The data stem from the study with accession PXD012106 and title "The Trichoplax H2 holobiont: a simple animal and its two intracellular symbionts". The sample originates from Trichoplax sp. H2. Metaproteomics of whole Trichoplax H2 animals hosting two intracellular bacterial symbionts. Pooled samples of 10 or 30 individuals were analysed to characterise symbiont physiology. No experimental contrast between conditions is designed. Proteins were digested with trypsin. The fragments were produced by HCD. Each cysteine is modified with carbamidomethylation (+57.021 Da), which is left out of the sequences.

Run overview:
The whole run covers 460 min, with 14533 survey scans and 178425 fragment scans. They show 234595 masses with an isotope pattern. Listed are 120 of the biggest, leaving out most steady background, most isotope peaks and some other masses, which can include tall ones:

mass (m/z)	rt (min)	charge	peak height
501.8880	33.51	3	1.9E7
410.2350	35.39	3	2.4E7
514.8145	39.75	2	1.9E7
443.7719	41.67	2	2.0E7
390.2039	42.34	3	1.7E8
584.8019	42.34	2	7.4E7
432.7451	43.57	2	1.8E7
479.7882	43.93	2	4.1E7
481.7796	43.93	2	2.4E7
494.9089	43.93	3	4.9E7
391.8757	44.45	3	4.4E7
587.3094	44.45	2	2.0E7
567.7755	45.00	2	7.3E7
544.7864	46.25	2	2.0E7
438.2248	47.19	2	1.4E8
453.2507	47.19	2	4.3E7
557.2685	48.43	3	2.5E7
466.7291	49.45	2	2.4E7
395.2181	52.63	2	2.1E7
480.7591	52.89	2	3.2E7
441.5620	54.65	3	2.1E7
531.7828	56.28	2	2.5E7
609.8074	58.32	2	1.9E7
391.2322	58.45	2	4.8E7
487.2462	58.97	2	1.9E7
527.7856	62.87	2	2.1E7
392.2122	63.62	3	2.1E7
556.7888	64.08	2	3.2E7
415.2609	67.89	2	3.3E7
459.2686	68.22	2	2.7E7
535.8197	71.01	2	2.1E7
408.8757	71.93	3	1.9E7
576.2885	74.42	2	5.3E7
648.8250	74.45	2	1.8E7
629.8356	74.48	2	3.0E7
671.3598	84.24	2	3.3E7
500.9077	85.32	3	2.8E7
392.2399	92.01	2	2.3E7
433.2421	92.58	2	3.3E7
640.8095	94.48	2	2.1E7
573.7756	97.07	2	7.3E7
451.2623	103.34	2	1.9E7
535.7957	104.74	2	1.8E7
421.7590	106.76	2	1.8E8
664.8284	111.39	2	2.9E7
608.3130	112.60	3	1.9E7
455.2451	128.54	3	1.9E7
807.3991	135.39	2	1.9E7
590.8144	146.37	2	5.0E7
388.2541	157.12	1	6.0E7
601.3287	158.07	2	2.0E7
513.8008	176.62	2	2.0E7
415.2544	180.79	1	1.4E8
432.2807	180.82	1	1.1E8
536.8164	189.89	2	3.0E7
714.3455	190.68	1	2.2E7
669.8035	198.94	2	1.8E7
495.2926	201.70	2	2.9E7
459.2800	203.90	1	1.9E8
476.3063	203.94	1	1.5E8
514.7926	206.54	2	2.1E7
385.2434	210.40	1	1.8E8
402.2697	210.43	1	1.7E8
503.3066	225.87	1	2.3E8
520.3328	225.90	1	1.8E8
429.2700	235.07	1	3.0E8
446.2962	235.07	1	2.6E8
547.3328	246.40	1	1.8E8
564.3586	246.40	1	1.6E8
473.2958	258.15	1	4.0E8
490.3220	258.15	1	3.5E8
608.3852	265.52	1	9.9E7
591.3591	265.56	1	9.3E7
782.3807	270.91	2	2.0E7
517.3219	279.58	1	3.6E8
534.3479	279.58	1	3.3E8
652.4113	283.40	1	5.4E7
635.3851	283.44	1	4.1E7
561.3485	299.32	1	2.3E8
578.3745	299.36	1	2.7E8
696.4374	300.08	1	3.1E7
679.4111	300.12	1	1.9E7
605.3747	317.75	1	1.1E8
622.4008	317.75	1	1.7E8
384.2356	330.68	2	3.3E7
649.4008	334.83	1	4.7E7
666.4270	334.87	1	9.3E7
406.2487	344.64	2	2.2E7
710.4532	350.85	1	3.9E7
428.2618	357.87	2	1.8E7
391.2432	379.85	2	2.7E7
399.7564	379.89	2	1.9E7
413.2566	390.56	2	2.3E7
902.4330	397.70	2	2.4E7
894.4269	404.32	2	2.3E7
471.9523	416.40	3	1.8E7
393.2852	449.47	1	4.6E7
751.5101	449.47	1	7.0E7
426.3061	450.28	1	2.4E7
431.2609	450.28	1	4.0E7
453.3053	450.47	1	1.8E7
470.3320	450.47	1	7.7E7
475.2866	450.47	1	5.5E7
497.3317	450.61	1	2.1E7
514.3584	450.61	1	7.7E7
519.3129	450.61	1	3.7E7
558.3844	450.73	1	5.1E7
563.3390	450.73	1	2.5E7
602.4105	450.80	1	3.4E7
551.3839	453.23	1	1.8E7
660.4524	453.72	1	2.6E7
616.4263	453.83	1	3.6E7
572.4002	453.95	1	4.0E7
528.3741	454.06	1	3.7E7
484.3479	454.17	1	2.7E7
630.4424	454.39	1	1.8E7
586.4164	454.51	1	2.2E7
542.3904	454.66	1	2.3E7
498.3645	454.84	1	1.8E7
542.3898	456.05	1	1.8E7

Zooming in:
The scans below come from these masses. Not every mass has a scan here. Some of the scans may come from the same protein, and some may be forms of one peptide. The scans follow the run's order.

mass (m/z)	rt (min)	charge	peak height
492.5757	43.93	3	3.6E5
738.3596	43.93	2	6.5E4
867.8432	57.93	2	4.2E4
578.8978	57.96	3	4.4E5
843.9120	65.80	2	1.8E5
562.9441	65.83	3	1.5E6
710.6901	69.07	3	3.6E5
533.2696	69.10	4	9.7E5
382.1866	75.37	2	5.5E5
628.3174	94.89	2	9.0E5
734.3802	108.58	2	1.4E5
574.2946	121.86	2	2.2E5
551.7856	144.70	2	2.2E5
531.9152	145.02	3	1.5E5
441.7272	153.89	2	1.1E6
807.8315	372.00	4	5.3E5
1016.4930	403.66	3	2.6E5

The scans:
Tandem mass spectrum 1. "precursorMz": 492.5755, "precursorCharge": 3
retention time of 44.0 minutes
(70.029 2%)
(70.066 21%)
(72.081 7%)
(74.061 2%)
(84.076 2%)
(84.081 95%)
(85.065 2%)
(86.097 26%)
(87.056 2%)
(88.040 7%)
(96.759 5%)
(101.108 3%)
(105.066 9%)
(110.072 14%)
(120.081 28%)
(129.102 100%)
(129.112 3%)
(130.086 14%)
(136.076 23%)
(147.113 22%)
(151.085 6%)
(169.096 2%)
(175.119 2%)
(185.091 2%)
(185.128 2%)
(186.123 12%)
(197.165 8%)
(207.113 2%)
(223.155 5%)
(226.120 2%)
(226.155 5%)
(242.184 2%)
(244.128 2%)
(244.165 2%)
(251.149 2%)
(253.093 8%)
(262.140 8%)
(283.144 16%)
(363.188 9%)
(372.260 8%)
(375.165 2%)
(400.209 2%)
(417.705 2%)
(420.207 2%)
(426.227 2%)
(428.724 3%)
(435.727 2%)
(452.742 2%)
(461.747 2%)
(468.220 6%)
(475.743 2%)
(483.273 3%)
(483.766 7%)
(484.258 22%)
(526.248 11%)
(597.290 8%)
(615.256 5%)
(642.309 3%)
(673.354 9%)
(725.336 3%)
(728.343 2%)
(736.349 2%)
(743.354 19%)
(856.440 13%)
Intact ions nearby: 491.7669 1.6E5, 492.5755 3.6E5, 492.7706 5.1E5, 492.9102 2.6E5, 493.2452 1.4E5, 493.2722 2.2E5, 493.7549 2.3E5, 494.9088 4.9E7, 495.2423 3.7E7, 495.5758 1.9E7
Possible peptides:
1. SKHDPSNLAYTDK (0.99)
Peak annotations:
(70.029 2%) = unknown
(70.066 21%) = Imm-P
(72.081 7%) = unknown
(74.061 2%) = y1^2
(84.076 2%) = unknown
(84.081 95%) = Imm-K-17
(85.065 2%) = unknown
(86.097 26%) = Imm-L/I
(87.056 2%) = Imm-N
(88.040 7%) = Imm-D
(96.759 5%) = unknown
(101.108 3%) = Imm-K
(105.066 9%) = unknown
(110.072 14%) = Imm-H
(120.081 28%) = unknown
(129.102 100%) = y1-18
(129.112 3%) = unknown
(130.086 14%) = y1-17
(136.076 23%) = Imm-Y
(147.113 22%) = y1
(151.085 6%) = unknown
(169.096 2%) = unknown
(175.119 2%) = unknown
(185.091 2%) = unknown
(185.128 2%) = unknown
(186.123 12%) = unknown
(197.165 8%) = unknown
(207.113 2%) = unknown
(223.155 5%) = unknown
(226.120 2%) = unknown
(226.155 5%) = unknown
(242.184 2%) = unknown
(244.128 2%) = y2-18
(244.165 2%) = unknown
(251.149 2%) = unknown
(253.093 8%) = unknown
(262.140 8%) = y2
(283.144 16%) = b5^2
(363.188 9%) = y3
(372.260 8%) = unknown
(375.165 2%) = b7-17^2
(400.209 2%) = unknown
(417.705 2%) = unknown
(420.207 2%) = unknown
(426.227 2%) = unknown
(428.724 3%) = unknown
(435.727 2%) = unknown
(452.742 2%) = unknown
(461.747 2%) = unknown
(468.220 6%) = b4
(475.743 2%) = b9^2
(483.273 3%) = unknown
(483.766 7%) = unknown
(484.258 22%) = unknown
(526.248 11%) = y4
(597.290 8%) = y5
(615.256 5%) = unknown
(642.309 3%) = unknown
(673.354 9%) = unknown
(725.336 3%) = unknown
(728.343 2%) = unknown
(736.349 2%) = unknown
(743.354 19%) = unknown
(856.440 13%) = unknown

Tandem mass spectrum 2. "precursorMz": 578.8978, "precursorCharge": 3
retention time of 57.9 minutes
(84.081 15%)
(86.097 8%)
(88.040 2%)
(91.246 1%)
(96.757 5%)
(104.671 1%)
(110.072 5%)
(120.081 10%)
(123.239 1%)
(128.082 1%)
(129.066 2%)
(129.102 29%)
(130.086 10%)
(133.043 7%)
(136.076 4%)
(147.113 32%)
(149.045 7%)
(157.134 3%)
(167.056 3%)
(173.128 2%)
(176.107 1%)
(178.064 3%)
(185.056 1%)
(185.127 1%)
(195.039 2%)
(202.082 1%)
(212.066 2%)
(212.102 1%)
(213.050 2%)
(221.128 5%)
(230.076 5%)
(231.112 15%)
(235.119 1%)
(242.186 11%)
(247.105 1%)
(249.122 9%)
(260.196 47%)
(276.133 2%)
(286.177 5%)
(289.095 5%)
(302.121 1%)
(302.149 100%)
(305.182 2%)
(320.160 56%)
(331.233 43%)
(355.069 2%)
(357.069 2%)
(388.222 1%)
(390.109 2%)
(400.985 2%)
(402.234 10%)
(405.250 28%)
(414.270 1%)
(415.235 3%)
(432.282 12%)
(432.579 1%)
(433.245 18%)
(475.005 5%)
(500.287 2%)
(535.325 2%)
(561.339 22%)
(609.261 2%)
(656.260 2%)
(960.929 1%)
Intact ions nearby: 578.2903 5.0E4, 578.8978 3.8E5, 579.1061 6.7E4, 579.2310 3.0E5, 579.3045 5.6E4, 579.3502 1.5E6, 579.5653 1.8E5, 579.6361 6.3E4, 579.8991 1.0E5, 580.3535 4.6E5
Possible peptides:
1. DNCQCPNCFHPSAK (0.90)
Peak annotations:
(84.081 15%) = Imm-K-17
(86.097 8%) = unknown
(88.040 2%) = a1
(91.246 1%) = unknown
(96.757 5%) = unknown
(104.671 1%) = unknown
(110.072 5%) = Imm-H
(120.081 10%) = Imm-F
(123.239 1%) = unknown
(128.082 1%) = unknown
(129.066 2%) = unknown
(129.102 29%) = y1-18
(130.086 10%) = y1-17
(133.043 7%) = Imm-C(cam)
(136.076 4%) = unknown
(147.113 32%) = y1
(149.045 7%) = unknown
(157.134 3%) = unknown
(167.056 3%) = unknown
(173.128 2%) = unknown
(176.107 1%) = unknown
(178.064 3%) = unknown
(185.056 1%) = unknown
(185.127 1%) = unknown
(195.039 2%) = unknown
(202.082 1%) = a2
(212.066 2%) = b2-18
(212.102 1%) = unknown
(213.050 2%) = b2-17
(221.128 5%) = unknown
(230.076 5%) = b2
(231.112 15%) = unknown
(235.119 1%) = unknown
(242.186 11%) = unknown
(247.105 1%) = unknown
(249.122 9%) = unknown
(260.196 47%) = unknown
(276.133 2%) = unknown
(286.177 5%) = unknown
(289.095 5%) = unknown
(302.121 1%) = unknown
(302.149 100%) = unknown
(305.182 2%) = y3
(320.160 56%) = unknown
(331.233 43%) = unknown
(355.069 2%) = unknown
(357.069 2%) = unknown
(388.222 1%) = unknown
(390.109 2%) = b3
(400.985 2%) = unknown
(402.234 10%) = y4
(405.250 28%) = unknown
(414.270 1%) = unknown
(415.235 3%) = unknown
(432.282 12%) = unknown
(432.579 1%) = unknown
(433.245 18%) = unknown
(475.005 5%) = unknown
(500.287 2%) = unknown
(535.325 2%) = unknown
(561.339 22%) = unknown
(609.261 2%) = y10^2
(656.260 2%) = unknown
(960.929 1%) = unknown

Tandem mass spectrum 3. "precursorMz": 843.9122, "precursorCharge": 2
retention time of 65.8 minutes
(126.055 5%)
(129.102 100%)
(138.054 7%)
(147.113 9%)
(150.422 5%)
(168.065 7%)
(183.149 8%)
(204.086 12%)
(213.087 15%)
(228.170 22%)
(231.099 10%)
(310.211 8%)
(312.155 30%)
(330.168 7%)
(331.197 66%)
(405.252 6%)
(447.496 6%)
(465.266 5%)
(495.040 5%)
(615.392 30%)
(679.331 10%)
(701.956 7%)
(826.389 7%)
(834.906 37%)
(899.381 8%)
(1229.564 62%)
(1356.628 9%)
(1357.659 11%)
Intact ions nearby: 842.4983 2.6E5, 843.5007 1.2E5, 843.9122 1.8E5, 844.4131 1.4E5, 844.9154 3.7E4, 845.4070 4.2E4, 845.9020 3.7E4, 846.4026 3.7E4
Possible peptides:
1. ETVKPELNSNEDPSK (0.90)
Peak annotations:
(126.055 5%) = unknown
(129.102 100%) = y1-18
(138.054 7%) = unknown
(147.113 9%) = y1
(150.422 5%) = unknown
(168.065 7%) = unknown
(183.149 8%) = unknown
(204.086 12%) = unknown
(213.087 15%) = b2-18
(228.170 22%) = int(VK)
(231.099 10%) = b2
(310.211 8%) = unknown
(312.155 30%) = b3-18
(330.168 7%) = b3
(331.197 66%) = y3
(405.252 6%) = unknown
(447.496 6%) = unknown
(465.266 5%) = unknown
(495.040 5%) = unknown
(615.392 30%) = unknown
(679.331 10%) = y12^2
(701.956 7%) = unknown
(826.389 7%) = unknown
(834.906 37%) = parent-18^2
(899.381 8%) = unknown
(1229.564 62%) = y11
(1356.628 9%) = b12
(1357.659 11%) = y12

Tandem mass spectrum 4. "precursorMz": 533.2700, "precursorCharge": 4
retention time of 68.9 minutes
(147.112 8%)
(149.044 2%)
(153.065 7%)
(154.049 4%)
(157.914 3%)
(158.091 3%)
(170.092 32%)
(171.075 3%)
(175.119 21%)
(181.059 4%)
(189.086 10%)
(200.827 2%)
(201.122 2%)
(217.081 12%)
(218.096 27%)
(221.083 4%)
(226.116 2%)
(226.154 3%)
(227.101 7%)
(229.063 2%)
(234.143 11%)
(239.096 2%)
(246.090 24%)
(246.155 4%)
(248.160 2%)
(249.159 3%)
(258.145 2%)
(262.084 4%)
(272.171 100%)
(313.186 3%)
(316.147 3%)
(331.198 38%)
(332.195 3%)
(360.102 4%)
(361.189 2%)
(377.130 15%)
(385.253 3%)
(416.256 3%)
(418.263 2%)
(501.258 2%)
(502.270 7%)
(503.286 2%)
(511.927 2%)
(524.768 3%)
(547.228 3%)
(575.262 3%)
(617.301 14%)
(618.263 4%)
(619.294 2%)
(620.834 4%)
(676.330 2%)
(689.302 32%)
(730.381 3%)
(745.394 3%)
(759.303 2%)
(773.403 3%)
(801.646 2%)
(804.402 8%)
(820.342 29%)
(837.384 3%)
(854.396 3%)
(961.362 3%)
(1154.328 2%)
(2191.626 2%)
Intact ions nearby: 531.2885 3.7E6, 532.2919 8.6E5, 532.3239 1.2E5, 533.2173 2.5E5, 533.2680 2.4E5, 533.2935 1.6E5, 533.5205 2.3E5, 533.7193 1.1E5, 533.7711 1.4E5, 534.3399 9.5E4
Relative to scan 3, this peptide measures about 443.24 Da heavier. Recurring here: scan 3's y1 and y3. Moved by the same mass: that scan's b3 to 773.40 (b7 here).
Possible peptides:
1. SEVKETVKPELNSNEDPSK (0.99)
Peak annotations:
(147.112 8%) = y1
(149.044 2%) = unknown
(153.065 7%) = unknown
(154.049 4%) = unknown
(157.914 3%) = unknown
(158.091 3%) = unknown
(170.092 32%) = unknown
(171.075 3%) = unknown
(175.119 21%) = unknown
(181.059 4%) = unknown
(189.086 10%) = a2
(200.827 2%) = unknown
(201.122 2%) = unknown
(217.081 12%) = b2
(218.096 27%) = unknown
(221.083 4%) = unknown
(226.116 2%) = unknown
(226.154 3%) = unknown
(227.101 7%) = unknown
(229.063 2%) = unknown
(234.143 11%) = y2
(239.096 2%) = unknown
(246.090 24%) = unknown
(246.155 4%) = unknown
(248.160 2%) = unknown
(249.159 3%) = unknown
(258.145 2%) = unknown
(262.084 4%) = unknown
(272.171 100%) = unknown
(313.186 3%) = y3-18
(316.147 3%) = b3
(331.198 38%) = y3
(332.195 3%) = unknown
(360.102 4%) = unknown
(361.189 2%) = unknown
(377.130 15%) = unknown
(385.253 3%) = unknown
(416.256 3%) = unknown
(418.263 2%) = unknown
(501.258 2%) = unknown
(502.270 7%) = unknown
(503.286 2%) = unknown
(511.927 2%) = unknown
(524.768 3%) = unknown
(547.228 3%) = unknown
(575.262 3%) = y5
(617.301 14%) = unknown
(618.263 4%) = unknown
(619.294 2%) = unknown
(620.834 4%) = b11^2
(676.330 2%) = unknown
(689.302 32%) = y6
(730.381 3%) = unknown
(745.394 3%) = unknown
(759.303 2%) = y7-17
(773.403 3%) = b7
(801.646 2%) = unknown
(804.402 8%) = unknown
(820.342 29%) = unknown
(837.384 3%) = unknown
(854.396 3%) = unknown
(961.362 3%) = unknown
(1154.328 2%) = unknown
(2191.626 2%) = unknown
Probable second peptide in the scan: NMMAACDPR, charge 2, m/z 533.22; its peaks: y1 175.12, b2 246.09, y2 272.17, b3 377.13, y4 547.23, y5 618.26, y7 820.34

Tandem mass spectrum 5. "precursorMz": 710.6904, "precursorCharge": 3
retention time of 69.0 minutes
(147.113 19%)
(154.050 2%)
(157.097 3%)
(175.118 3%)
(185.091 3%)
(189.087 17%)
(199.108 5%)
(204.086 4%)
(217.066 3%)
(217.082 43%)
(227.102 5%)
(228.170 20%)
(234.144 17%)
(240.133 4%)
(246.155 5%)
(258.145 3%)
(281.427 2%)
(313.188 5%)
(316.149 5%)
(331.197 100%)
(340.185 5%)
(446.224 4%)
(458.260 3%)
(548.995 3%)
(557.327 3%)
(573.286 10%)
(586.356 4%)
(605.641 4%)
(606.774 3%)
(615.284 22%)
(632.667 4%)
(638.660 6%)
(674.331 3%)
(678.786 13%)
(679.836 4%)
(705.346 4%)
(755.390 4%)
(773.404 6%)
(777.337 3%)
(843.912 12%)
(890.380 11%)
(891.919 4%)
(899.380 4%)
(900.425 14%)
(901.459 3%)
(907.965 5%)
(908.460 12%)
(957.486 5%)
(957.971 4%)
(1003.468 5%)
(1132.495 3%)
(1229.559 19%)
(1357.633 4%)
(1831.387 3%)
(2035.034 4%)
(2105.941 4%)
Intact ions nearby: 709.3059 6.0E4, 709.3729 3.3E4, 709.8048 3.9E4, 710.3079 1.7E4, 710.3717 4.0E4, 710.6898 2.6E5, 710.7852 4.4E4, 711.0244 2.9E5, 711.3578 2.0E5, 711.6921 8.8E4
Same neutral mass as scan 4, at another charge and at about the same time. The peaks in common include that scan's b2, b3, b7, y1, y2 and y3.
Possible peptides:
1. SEVKETVKPELNSNEDPSK (0.99)
Peak annotations:
(147.113 19%) = y1
(154.050 2%) = unknown
(157.097 3%) = y3-18^2
(175.118 3%) = unknown
(185.091 3%) = int(PS)
(189.087 17%) = a2
(199.108 5%) = int(PE-28)
(204.086 4%) = unknown
(217.066 3%) = unknown
(217.082 43%) = b2
(227.102 5%) = int(PE)
(228.170 20%) = int(VK)
(234.144 17%) = y2
(240.133 4%) = int(KE-18)
(246.155 5%) = unknown
(258.145 3%) = int(KE)
(281.427 2%) = unknown
(313.188 5%) = y3-18
(316.149 5%) = b3
(331.197 100%) = y3
(340.185 5%) = int(PEL)
(446.224 4%) = y4
(458.260 3%) = int(VKET)
(548.995 3%) = unknown
(557.327 3%) = unknown
(573.286 10%) = b5
(586.356 4%) = unknown
(605.641 4%) = y16^3
(606.774 3%) = y11-17^2
(615.284 22%) = y11^2
(632.667 4%) = unknown
(638.660 6%) = y17^3
(674.331 3%) = b6
(678.786 13%) = unknown
(679.836 4%) = unknown
(705.346 4%) = unknown
(755.390 4%) = b7-18
(773.404 6%) = b7
(777.337 3%) = unknown
(843.912 12%) = y15^2
(890.380 11%) = y8
(891.919 4%) = b16-17^2
(899.380 4%) = unknown
(900.425 14%) = b16^2
(901.459 3%) = unknown
(907.965 5%) = y16^2
(908.460 12%) = unknown
(957.486 5%) = y17^2
(957.971 4%) = unknown
(1003.468 5%) = y9
(1132.495 3%) = y10
(1229.559 19%) = y11
(1357.633 4%) = y12
(1831.387 3%) = unknown
(2035.034 4%) = unknown
(2105.941 4%) = unknown

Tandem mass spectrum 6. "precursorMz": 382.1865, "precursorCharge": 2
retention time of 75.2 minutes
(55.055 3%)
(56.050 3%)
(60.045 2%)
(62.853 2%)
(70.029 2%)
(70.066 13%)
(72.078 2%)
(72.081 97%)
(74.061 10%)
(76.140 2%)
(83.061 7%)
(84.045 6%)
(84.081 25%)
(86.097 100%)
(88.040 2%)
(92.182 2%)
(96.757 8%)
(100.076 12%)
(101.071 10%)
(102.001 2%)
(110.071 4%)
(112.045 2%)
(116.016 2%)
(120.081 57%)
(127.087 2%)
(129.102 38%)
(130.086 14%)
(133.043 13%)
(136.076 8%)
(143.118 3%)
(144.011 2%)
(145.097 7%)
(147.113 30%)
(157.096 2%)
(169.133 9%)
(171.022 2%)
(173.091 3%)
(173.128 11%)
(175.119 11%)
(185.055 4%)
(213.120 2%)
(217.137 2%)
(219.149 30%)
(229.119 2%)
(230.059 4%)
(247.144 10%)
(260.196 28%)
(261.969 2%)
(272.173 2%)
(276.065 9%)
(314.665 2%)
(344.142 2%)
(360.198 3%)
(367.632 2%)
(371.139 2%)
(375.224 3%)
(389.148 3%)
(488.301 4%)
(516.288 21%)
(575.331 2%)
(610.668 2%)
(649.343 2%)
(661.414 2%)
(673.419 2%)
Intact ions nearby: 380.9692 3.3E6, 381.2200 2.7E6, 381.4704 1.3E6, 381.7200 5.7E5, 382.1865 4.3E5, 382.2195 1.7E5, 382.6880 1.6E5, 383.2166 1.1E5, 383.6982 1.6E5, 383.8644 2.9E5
Possible peptides: unidentified

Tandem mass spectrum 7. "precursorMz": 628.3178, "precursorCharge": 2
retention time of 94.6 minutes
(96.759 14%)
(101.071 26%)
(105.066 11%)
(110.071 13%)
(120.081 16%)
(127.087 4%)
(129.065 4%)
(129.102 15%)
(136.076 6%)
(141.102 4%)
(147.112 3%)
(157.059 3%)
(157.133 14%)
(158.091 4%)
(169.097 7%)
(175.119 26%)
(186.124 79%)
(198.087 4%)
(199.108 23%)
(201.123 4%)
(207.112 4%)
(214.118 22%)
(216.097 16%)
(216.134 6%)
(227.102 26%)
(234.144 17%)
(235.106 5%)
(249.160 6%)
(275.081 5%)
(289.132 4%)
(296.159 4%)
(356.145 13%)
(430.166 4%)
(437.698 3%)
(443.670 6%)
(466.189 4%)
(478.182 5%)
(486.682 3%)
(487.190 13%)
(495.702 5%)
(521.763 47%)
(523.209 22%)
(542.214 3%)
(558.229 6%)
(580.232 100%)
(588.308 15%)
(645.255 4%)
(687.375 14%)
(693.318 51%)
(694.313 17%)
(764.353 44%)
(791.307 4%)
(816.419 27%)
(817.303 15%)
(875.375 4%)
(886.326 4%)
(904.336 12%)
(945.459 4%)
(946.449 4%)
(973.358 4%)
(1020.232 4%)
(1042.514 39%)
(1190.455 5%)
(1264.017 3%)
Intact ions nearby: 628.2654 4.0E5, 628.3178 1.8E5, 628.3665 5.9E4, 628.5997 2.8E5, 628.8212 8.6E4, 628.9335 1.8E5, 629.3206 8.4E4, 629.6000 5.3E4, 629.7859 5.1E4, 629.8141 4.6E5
Possible peptides:
1. NVPEEVGQVER (0.99)
Peak annotations:
(96.759 14%) = unknown
(101.071 26%) = Imm-Q
(105.066 11%) = unknown
(110.071 13%) = unknown
(120.081 16%) = unknown
(127.087 4%) = unknown
(129.065 4%) = unknown
(129.102 15%) = unknown
(136.076 6%) = unknown
(141.102 4%) = unknown
(147.112 3%) = unknown
(157.059 3%) = unknown
(157.133 14%) = unknown
(158.091 4%) = y1-17
(169.097 7%) = unknown
(175.119 26%) = y1
(186.124 79%) = a2
(198.087 4%) = unknown
(199.108 23%) = unknown
(201.123 4%) = unknown
(207.112 4%) = unknown
(214.118 22%) = b2
(216.097 16%) = unknown
(216.134 6%) = unknown
(227.102 26%) = unknown
(234.144 17%) = unknown
(235.106 5%) = unknown
(249.160 6%) = unknown
(275.081 5%) = unknown
(289.132 4%) = unknown
(296.159 4%) = unknown
(356.145 13%) = int(PEE)
(430.166 4%) = unknown
(437.698 3%) = unknown
(443.670 6%) = unknown
(466.189 4%) = unknown
(478.182 5%) = unknown
(486.682 3%) = unknown
(487.190 13%) = unknown
(495.702 5%) = unknown
(521.763 47%) = y9^2
(523.209 22%) = unknown
(542.214 3%) = unknown
(558.229 6%) = unknown
(580.232 100%) = unknown
(588.308 15%) = y5
(645.255 4%) = unknown
(687.375 14%) = y6
(693.318 51%) = unknown
(694.313 17%) = unknown
(764.353 44%) = unknown
(791.307 4%) = unknown
(816.419 27%) = y7
(817.303 15%) = unknown
(875.375 4%) = unknown
(886.326 4%) = unknown
(904.336 12%) = unknown
(945.459 4%) = y8
(946.449 4%) = unknown
(973.358 4%) = unknown
(1020.232 4%) = unknown
(1042.514 39%) = y9
(1190.455 5%) = unknown
(1264.017 3%) = unknown

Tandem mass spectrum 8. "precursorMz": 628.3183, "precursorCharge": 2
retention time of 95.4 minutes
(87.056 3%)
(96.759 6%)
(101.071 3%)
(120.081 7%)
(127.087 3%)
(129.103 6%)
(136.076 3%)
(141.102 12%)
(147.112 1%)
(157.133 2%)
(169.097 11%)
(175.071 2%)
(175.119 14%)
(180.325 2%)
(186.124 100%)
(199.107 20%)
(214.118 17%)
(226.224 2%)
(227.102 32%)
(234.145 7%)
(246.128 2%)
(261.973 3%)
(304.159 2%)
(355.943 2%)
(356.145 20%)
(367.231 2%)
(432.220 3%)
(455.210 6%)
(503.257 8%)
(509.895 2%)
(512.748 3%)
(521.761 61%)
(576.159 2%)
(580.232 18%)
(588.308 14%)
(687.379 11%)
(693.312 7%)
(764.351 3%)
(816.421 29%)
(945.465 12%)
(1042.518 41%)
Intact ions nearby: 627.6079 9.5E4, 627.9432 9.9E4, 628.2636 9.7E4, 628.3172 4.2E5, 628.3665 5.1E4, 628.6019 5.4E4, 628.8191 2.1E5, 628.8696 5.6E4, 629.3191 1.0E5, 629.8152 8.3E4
The same precursor as scan 7. Recurring here: that scan's b2, y1, y5, y6, y7, y8, y9 and y9^2.
Possible peptides:
1. NVPEEVGQVER (0.99)
Peak annotations:
(87.056 3%) = a1
(96.759 6%) = unknown
(101.071 3%) = Imm-Q
(120.081 7%) = unknown
(127.087 3%) = unknown
(129.103 6%) = unknown
(136.076 3%) = unknown
(141.102 12%) = unknown
(147.112 1%) = unknown
(157.133 2%) = unknown
(169.097 11%) = unknown
(175.071 2%) = unknown
(175.119 14%) = y1
(180.325 2%) = unknown
(186.124 100%) = a2
(199.107 20%) = int(PE-28)
(214.118 17%) = b2
(226.224 2%) = unknown
(227.102 32%) = int(PE)
(234.145 7%) = unknown
(246.128 2%) = unknown
(261.973 3%) = unknown
(304.159 2%) = y2
(355.943 2%) = unknown
(356.145 20%) = int(PEE)
(367.231 2%) = unknown
(432.220 3%) = unknown
(455.210 6%) = int(VPEE)
(503.257 8%) = unknown
(509.895 2%) = unknown
(512.748 3%) = unknown
(521.761 61%) = y9^2
(576.159 2%) = unknown
(580.232 18%) = unknown
(588.308 14%) = y5
(687.379 11%) = y6
(693.312 7%) = unknown
(764.351 3%) = unknown
(816.421 29%) = y7
(945.465 12%) = y8
(1042.518 41%) = y9

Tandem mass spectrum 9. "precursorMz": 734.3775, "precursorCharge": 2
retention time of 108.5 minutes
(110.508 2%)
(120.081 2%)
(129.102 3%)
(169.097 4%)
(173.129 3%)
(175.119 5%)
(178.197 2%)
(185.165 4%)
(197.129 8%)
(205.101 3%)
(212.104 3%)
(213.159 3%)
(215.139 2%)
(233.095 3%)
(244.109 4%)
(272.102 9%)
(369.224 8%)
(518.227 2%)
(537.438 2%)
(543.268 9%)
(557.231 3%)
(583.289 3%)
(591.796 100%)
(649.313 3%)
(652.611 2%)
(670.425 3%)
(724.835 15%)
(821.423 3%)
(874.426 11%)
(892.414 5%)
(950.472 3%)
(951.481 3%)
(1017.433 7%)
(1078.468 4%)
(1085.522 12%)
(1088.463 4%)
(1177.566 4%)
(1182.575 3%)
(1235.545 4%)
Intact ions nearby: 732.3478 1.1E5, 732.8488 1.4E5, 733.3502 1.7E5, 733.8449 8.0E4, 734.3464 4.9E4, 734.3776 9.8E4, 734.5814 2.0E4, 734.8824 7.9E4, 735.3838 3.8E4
Possible peptides:
1. ITAPPNPSLNSNSR (0.90)
Peak annotations:
(110.508 2%) = unknown
(120.081 2%) = unknown
(129.102 3%) = unknown
(169.097 4%) = int(AP)
(173.129 3%) = unknown
(175.119 5%) = y1
(178.197 2%) = unknown
(185.165 4%) = unknown
(197.129 8%) = b2-18
(205.101 3%) = unknown
(212.104 3%) = int(PN)
(213.159 3%) = unknown
(215.139 2%) = b2
(233.095 3%) = unknown
(244.109 4%) = unknown
(272.102 9%) = unknown
(369.224 8%) = unknown
(518.227 2%) = unknown
(537.438 2%) = unknown
(543.268 9%) = y10^2
(557.231 3%) = unknown
(583.289 3%) = y11-17^2
(591.796 100%) = y11^2
(649.313 3%) = unknown
(652.611 2%) = unknown
(670.425 3%) = unknown
(724.835 15%) = unknown
(821.423 3%) = unknown
(874.426 11%) = y8
(892.414 5%) = unknown
(950.472 3%) = unknown
(951.481 3%) = unknown
(1017.433 7%) = unknown
(1078.468 4%) = unknown
(1085.522 12%) = y10
(1088.463 4%) = unknown
(1177.566 4%) = unknown
(1182.575 3%) = y11
(1235.545 4%) = unknown

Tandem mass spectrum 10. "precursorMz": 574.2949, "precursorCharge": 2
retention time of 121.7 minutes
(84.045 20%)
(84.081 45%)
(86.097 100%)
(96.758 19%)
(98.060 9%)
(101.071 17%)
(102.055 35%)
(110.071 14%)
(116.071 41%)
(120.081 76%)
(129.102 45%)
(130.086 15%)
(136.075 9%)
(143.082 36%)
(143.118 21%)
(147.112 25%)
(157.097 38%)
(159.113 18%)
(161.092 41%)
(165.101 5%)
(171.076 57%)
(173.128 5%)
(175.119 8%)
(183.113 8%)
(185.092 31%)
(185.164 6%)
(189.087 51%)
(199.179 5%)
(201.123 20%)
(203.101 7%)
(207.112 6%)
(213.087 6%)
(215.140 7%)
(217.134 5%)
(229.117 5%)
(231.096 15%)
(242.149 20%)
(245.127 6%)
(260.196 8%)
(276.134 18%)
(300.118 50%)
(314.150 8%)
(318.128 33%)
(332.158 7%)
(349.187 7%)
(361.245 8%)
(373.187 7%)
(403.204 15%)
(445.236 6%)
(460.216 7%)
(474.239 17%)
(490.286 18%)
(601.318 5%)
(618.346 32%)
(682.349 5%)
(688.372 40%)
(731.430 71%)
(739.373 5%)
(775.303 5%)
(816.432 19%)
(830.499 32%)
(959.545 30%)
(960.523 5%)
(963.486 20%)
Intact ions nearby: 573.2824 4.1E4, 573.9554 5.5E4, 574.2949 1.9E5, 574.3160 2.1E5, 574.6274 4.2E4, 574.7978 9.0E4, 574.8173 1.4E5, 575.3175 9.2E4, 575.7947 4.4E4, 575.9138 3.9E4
Possible peptides:
1. SPFQLTAGGNR (0.99)
Peak annotations:
(84.045 20%) = Imm-Q-17
(84.081 45%) = unknown
(86.097 100%) = Imm-L/I
(96.758 19%) = unknown
(98.060 9%) = unknown
(101.071 17%) = Imm-Q
(102.055 35%) = unknown
(110.071 14%) = unknown
(116.071 41%) = unknown
(120.081 76%) = Imm-F
(129.102 45%) = unknown
(130.086 15%) = unknown
(136.075 9%) = unknown
(143.082 36%) = unknown
(143.118 21%) = unknown
(147.112 25%) = unknown
(157.097 38%) = a2
(159.113 18%) = unknown
(161.092 41%) = unknown
(165.101 5%) = unknown
(171.076 57%) = unknown
(173.128 5%) = unknown
(175.119 8%) = y1
(183.113 8%) = unknown
(185.092 31%) = b2
(185.164 6%) = unknown
(189.087 51%) = unknown
(199.179 5%) = unknown
(201.123 20%) = unknown
(203.101 7%) = unknown
(207.112 6%) = unknown
(213.087 6%) = unknown
(215.140 7%) = unknown
(217.134 5%) = unknown
(229.117 5%) = unknown
(231.096 15%) = unknown
(242.149 20%) = unknown
(245.127 6%) = unknown
(260.196 8%) = unknown
(276.134 18%) = unknown
(300.118 50%) = unknown
(314.150 8%) = b3-18
(318.128 33%) = unknown
(332.158 7%) = b3
(349.187 7%) = unknown
(361.245 8%) = unknown
(373.187 7%) = int(PFQ)
(403.204 15%) = y4
(445.236 6%) = unknown
(460.216 7%) = b4
(474.239 17%) = y5
(490.286 18%) = unknown
(601.318 5%) = unknown
(618.346 32%) = unknown
(682.349 5%) = unknown
(688.372 40%) = y7
(731.430 71%) = unknown
(739.373 5%) = unknown
(775.303 5%) = unknown
(816.432 19%) = y8
(830.499 32%) = unknown
(959.545 30%) = unknown
(960.523 5%) = unknown
(963.486 20%) = y9

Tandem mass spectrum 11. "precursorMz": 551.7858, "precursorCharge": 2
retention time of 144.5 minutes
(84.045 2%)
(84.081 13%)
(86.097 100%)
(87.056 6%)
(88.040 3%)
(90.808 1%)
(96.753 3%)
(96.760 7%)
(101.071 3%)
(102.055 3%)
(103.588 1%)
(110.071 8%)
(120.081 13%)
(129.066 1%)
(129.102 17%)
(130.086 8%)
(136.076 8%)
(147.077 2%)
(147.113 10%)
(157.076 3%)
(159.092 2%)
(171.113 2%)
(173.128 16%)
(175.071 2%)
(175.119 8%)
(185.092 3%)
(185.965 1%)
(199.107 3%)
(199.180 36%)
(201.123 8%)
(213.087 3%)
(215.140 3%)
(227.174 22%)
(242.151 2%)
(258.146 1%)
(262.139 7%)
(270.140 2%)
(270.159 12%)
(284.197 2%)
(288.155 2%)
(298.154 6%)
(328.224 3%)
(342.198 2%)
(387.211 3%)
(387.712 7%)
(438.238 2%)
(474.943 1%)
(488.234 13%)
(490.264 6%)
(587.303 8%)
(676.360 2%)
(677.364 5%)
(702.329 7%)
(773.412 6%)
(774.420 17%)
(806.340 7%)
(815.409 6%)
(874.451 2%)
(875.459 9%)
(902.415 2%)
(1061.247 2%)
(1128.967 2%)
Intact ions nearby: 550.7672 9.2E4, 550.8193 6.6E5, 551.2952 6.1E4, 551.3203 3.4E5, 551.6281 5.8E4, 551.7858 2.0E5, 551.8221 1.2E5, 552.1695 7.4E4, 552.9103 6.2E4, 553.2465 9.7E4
Possible peptides:
1. SSILDVPEDK (0.99)
Peak annotations:
(84.045 2%) = Imm-E-18
(84.081 13%) = Imm-K-17
(86.097 100%) = Imm-L/I
(87.056 6%) = unknown
(88.040 3%) = Imm-D
(90.808 1%) = unknown
(96.753 3%) = unknown
(96.760 7%) = unknown
(101.071 3%) = unknown
(102.055 3%) = Imm-E
(103.588 1%) = unknown
(110.071 8%) = unknown
(120.081 13%) = unknown
(129.066 1%) = unknown
(129.102 17%) = y1-18
(130.086 8%) = y1-17
(136.076 8%) = unknown
(147.077 2%) = a2
(147.113 10%) = y1
(157.076 3%) = unknown
(159.092 2%) = unknown
(171.113 2%) = unknown
(173.128 16%) = unknown
(175.071 2%) = b2
(175.119 8%) = unknown
(185.092 3%) = unknown
(185.965 1%) = unknown
(199.107 3%) = unknown
(199.180 36%) = unknown
(201.123 8%) = unknown
(213.087 3%) = unknown
(215.140 3%) = unknown
(227.174 22%) = unknown
(242.151 2%) = unknown
(258.146 1%) = unknown
(262.139 7%) = y2
(270.140 2%) = unknown
(270.159 12%) = unknown
(284.197 2%) = unknown
(288.155 2%) = b3
(298.154 6%) = unknown
(328.224 3%) = unknown
(342.198 2%) = unknown
(387.211 3%) = unknown
(387.712 7%) = unknown
(438.238 2%) = unknown
(474.943 1%) = unknown
(488.234 13%) = y4
(490.264 6%) = unknown
(587.303 8%) = y5
(676.360 2%) = unknown
(677.364 5%) = unknown
(702.329 7%) = y6
(773.412 6%) = unknown
(774.420 17%) = unknown
(806.340 7%) = unknown
(815.409 6%) = y7
(874.451 2%) = unknown
(875.459 9%) = unknown
(902.415 2%) = unknown
(1061.247 2%) = unknown
(1128.967 2%) = unknown
Probable second peptide in the scan: LITPSVVSER, charge 2, m/z 550.82; its peaks: y1 175.12, b2 227.17, b3 328.22, y4 490.26, y6 676.36, y7 773.41

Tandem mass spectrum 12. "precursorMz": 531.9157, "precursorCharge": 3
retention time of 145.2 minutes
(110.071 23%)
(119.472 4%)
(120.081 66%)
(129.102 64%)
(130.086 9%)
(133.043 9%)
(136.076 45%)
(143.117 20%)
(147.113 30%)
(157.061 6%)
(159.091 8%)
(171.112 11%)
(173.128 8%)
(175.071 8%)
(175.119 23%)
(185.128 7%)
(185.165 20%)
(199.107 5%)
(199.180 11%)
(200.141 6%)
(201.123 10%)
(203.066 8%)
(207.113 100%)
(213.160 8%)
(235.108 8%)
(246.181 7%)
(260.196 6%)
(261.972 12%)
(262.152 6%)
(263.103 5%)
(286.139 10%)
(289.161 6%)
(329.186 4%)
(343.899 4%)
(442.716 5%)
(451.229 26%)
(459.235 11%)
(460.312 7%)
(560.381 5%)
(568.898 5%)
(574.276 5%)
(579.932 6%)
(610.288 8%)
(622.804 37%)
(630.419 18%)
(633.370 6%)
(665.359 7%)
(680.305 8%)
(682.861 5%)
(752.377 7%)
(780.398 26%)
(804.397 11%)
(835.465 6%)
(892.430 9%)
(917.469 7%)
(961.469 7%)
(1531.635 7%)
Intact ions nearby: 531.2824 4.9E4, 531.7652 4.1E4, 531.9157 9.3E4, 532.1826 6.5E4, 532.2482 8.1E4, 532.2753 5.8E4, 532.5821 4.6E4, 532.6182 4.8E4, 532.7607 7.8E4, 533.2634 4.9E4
Possible peptides:
1. SFDPTEHGLSSNFR (0.99)
Peak annotations:
(110.071 23%) = Imm-H
(119.472 4%) = unknown
(120.081 66%) = Imm-F
(129.102 64%) = unknown
(130.086 9%) = unknown
(133.043 9%) = unknown
(136.076 45%) = unknown
(143.117 20%) = unknown
(147.113 30%) = unknown
(157.061 6%) = unknown
(159.091 8%) = unknown
(171.112 11%) = unknown
(173.128 8%) = unknown
(175.071 8%) = unknown
(175.119 23%) = y1
(185.128 7%) = unknown
(185.165 20%) = unknown
(199.107 5%) = unknown
(199.180 11%) = unknown
(200.141 6%) = unknown
(201.123 10%) = unknown
(203.066 8%) = unknown
(207.113 100%) = a2
(213.160 8%) = unknown
(235.108 8%) = b2
(246.181 7%) = unknown
(260.196 6%) = unknown
(261.972 12%) = unknown
(262.152 6%) = unknown
(263.103 5%) = unknown
(286.139 10%) = unknown
(289.161 6%) = unknown
(329.186 4%) = unknown
(343.899 4%) = unknown
(442.716 5%) = unknown
(451.229 26%) = unknown
(459.235 11%) = y8^2
(460.312 7%) = unknown
(560.381 5%) = unknown
(568.898 5%) = unknown
(574.276 5%) = y10^2
(579.932 6%) = unknown
(610.288 8%) = y5
(622.804 37%) = y11^2
(630.419 18%) = unknown
(633.370 6%) = unknown
(665.359 7%) = unknown
(680.305 8%) = y12^2
(682.861 5%) = unknown
(752.377 7%) = unknown
(780.398 26%) = y7
(804.397 11%) = unknown
(835.465 6%) = unknown
(892.430 9%) = unknown
(917.469 7%) = y8
(961.469 7%) = unknown
(1531.635 7%) = unknown

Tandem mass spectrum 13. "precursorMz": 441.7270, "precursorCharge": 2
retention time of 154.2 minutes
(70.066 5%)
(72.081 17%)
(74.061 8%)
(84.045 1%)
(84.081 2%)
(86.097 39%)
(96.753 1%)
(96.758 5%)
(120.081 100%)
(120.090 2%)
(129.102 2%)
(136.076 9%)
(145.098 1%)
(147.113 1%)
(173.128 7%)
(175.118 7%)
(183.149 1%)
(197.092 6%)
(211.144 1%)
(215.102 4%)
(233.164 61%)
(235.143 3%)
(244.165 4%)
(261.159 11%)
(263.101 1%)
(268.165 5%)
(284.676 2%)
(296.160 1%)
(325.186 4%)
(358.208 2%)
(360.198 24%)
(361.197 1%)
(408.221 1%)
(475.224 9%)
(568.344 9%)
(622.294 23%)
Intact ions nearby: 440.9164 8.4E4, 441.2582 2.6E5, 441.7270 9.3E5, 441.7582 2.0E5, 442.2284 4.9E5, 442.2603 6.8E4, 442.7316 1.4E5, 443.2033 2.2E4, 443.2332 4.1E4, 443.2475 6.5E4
Possible peptides: no reliable match

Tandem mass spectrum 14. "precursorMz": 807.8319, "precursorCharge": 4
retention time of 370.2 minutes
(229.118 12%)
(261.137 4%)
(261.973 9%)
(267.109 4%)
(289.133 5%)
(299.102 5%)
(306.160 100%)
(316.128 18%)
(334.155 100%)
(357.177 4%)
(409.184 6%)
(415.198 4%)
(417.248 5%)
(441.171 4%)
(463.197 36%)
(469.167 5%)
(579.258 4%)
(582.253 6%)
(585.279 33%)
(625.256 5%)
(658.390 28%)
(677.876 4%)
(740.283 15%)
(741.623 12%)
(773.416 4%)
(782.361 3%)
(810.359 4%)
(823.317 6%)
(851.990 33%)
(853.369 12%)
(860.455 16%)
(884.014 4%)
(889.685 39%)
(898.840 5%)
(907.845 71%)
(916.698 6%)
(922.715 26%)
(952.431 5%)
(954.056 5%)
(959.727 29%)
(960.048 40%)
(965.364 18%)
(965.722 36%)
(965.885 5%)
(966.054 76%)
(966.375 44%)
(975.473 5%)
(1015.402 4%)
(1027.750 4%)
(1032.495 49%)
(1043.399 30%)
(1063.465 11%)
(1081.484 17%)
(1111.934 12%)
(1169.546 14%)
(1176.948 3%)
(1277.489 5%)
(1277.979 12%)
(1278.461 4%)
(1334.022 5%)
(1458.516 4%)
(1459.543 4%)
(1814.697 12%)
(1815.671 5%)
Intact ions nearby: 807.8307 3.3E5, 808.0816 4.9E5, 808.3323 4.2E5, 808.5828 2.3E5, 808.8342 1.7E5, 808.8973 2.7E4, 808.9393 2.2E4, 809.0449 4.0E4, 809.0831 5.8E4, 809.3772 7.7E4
Possible peptides: not identified

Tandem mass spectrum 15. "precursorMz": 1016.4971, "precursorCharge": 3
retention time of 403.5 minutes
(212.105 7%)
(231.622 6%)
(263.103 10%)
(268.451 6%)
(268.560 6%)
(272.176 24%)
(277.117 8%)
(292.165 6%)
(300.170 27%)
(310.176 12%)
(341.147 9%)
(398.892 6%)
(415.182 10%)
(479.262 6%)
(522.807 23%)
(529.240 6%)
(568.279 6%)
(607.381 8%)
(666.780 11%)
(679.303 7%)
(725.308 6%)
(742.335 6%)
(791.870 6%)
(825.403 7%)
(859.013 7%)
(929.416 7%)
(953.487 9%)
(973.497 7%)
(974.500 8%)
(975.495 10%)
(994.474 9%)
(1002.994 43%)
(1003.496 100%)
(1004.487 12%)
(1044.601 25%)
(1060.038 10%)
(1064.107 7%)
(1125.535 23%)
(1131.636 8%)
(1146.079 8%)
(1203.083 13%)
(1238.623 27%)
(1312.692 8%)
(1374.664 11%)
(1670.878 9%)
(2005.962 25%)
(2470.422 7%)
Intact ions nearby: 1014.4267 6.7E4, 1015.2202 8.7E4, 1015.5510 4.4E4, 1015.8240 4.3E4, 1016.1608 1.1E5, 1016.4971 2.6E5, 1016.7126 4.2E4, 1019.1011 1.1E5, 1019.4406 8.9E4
Possible peptides:
1. LWGGDLNGDIPTTDFN(deam)EILHDDLALYK isolated at M+1 (0.85)
2. LWGGDLN(deam)GDIPTTDFNEILHDDLALYK isolated at M+1 (0.05)
Peak annotations (first sequence):
(212.105 7%) = unknown
(231.622 6%) = unknown
(263.103 10%) = int(DF)
(268.451 6%) = unknown
(268.560 6%) = unknown
(272.176 24%) = a2
(277.117 8%) = unknown
(292.165 6%) = y2-18
(300.170 27%) = b2
(310.176 12%) = y2
(341.147 9%) = unknown
(398.892 6%) = unknown
(415.182 10%) = int(PTTD)
(479.262 6%) = int(ILHD)
(522.807 23%) = unknown
(529.240 6%) = b5
(568.279 6%) = unknown
(607.381 8%) = y5
(666.780 11%) = unknown
(679.303 7%) = unknown
(725.308 6%) = unknown
(742.335 6%) = unknown
(791.870 6%) = unknown
(825.403 7%) = unknown
(859.013 7%) = unknown
(929.416 7%) = unknown
(953.487 9%) = unknown
(973.497 7%) = unknown
(974.500 8%) = y8
(975.495 10%) = y8 M+1
(994.474 9%) = y17-18^2
(1002.994 43%) = unknown
(1003.496 100%) = y17^2
(1004.487 12%) = unknown
(1044.601 25%) = unknown
(1060.038 10%) = y18^2
(1064.107 7%) = unknown
(1125.535 23%) = unknown
(1131.636 8%) = unknown
(1146.079 8%) = y20^2
(1203.083 13%) = y21^2
(1238.623 27%) = unknown
(1312.692 8%) = y11-17
(1374.664 11%) = unknown
(1670.878 9%) = unknown
(2005.962 25%) = y17
(2470.422 7%) = unknown

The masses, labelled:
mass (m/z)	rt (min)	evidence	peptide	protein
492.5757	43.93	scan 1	SKHDPSNLAYTDK	Gamma-butyrobetaine dioxygenase (B3SDF2)
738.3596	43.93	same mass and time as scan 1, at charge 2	SKHDPSNLAYTDK	Gamma-butyrobetaine dioxygenase (B3SDF2)
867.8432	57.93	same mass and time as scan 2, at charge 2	DNCQCPNCFHPSAK	Gamma-butyrobetaine dioxygenase (B3SDF2)
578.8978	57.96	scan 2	DNCQCPNCFHPSAK	Gamma-butyrobetaine dioxygenase (B3SDF2)
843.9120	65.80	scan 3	ETVKPELNSNEDPSK	Calcyclin-binding protein (B3S8C7)
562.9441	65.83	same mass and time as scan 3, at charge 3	ETVKPELNSNEDPSK	Calcyclin-binding protein (B3S8C7)
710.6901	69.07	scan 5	SEVKETVKPELNSNEDPSK	Calcyclin-binding protein (B3S8C7)
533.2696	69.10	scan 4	SEVKETVKPELNSNEDPSK	Calcyclin-binding protein (B3S8C7)
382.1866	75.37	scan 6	unknown	-
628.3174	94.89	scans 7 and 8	NVPEEVGQVER	Gamma-butyrobetaine dioxygenase (B3SDF2)
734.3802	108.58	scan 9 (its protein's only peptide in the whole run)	ITAPPNPSLNSNSR	Pre-rRNA-processing protein TSR1 homolog (B3RXV8) (rests on one peptide)
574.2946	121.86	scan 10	SPFQLTAGGNR	a variant or close relative of Gamma-butyrobetaine dioxygenase (B3SDF2)
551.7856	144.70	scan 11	SSILDVPEDK	Gamma-butyrobetaine dioxygenase (B3SDF2)
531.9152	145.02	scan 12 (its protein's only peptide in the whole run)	SFDPTEHGLSSNFR	Selenide, water dikinase (B3S0L2) (rests on one peptide)
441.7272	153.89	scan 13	unknown	-
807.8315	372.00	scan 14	unknown	-
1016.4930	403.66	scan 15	LWGGDLNGDIPTTDFN(deam)EILHDDLALYK isolated at M+1	a variant or close relative of Gamma-butyrobetaine dioxygenase (B3SDF2)

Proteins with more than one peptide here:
- Scans 1, 2, 7, 8, 10, 11 and 15: 6 peptides of Gamma-butyrobetaine dioxygenase (TRIADDRAFT_33849, B3SDF2, Trichoplax adhaerens) or of its close relatives.
- Scans 3, 4 and 5: 2 peptides of Calcyclin-binding protein (TRIADDRAFT_30752, B3S8C7, Trichoplax adhaerens). These scans cover residues 91-109 of its 146 residues.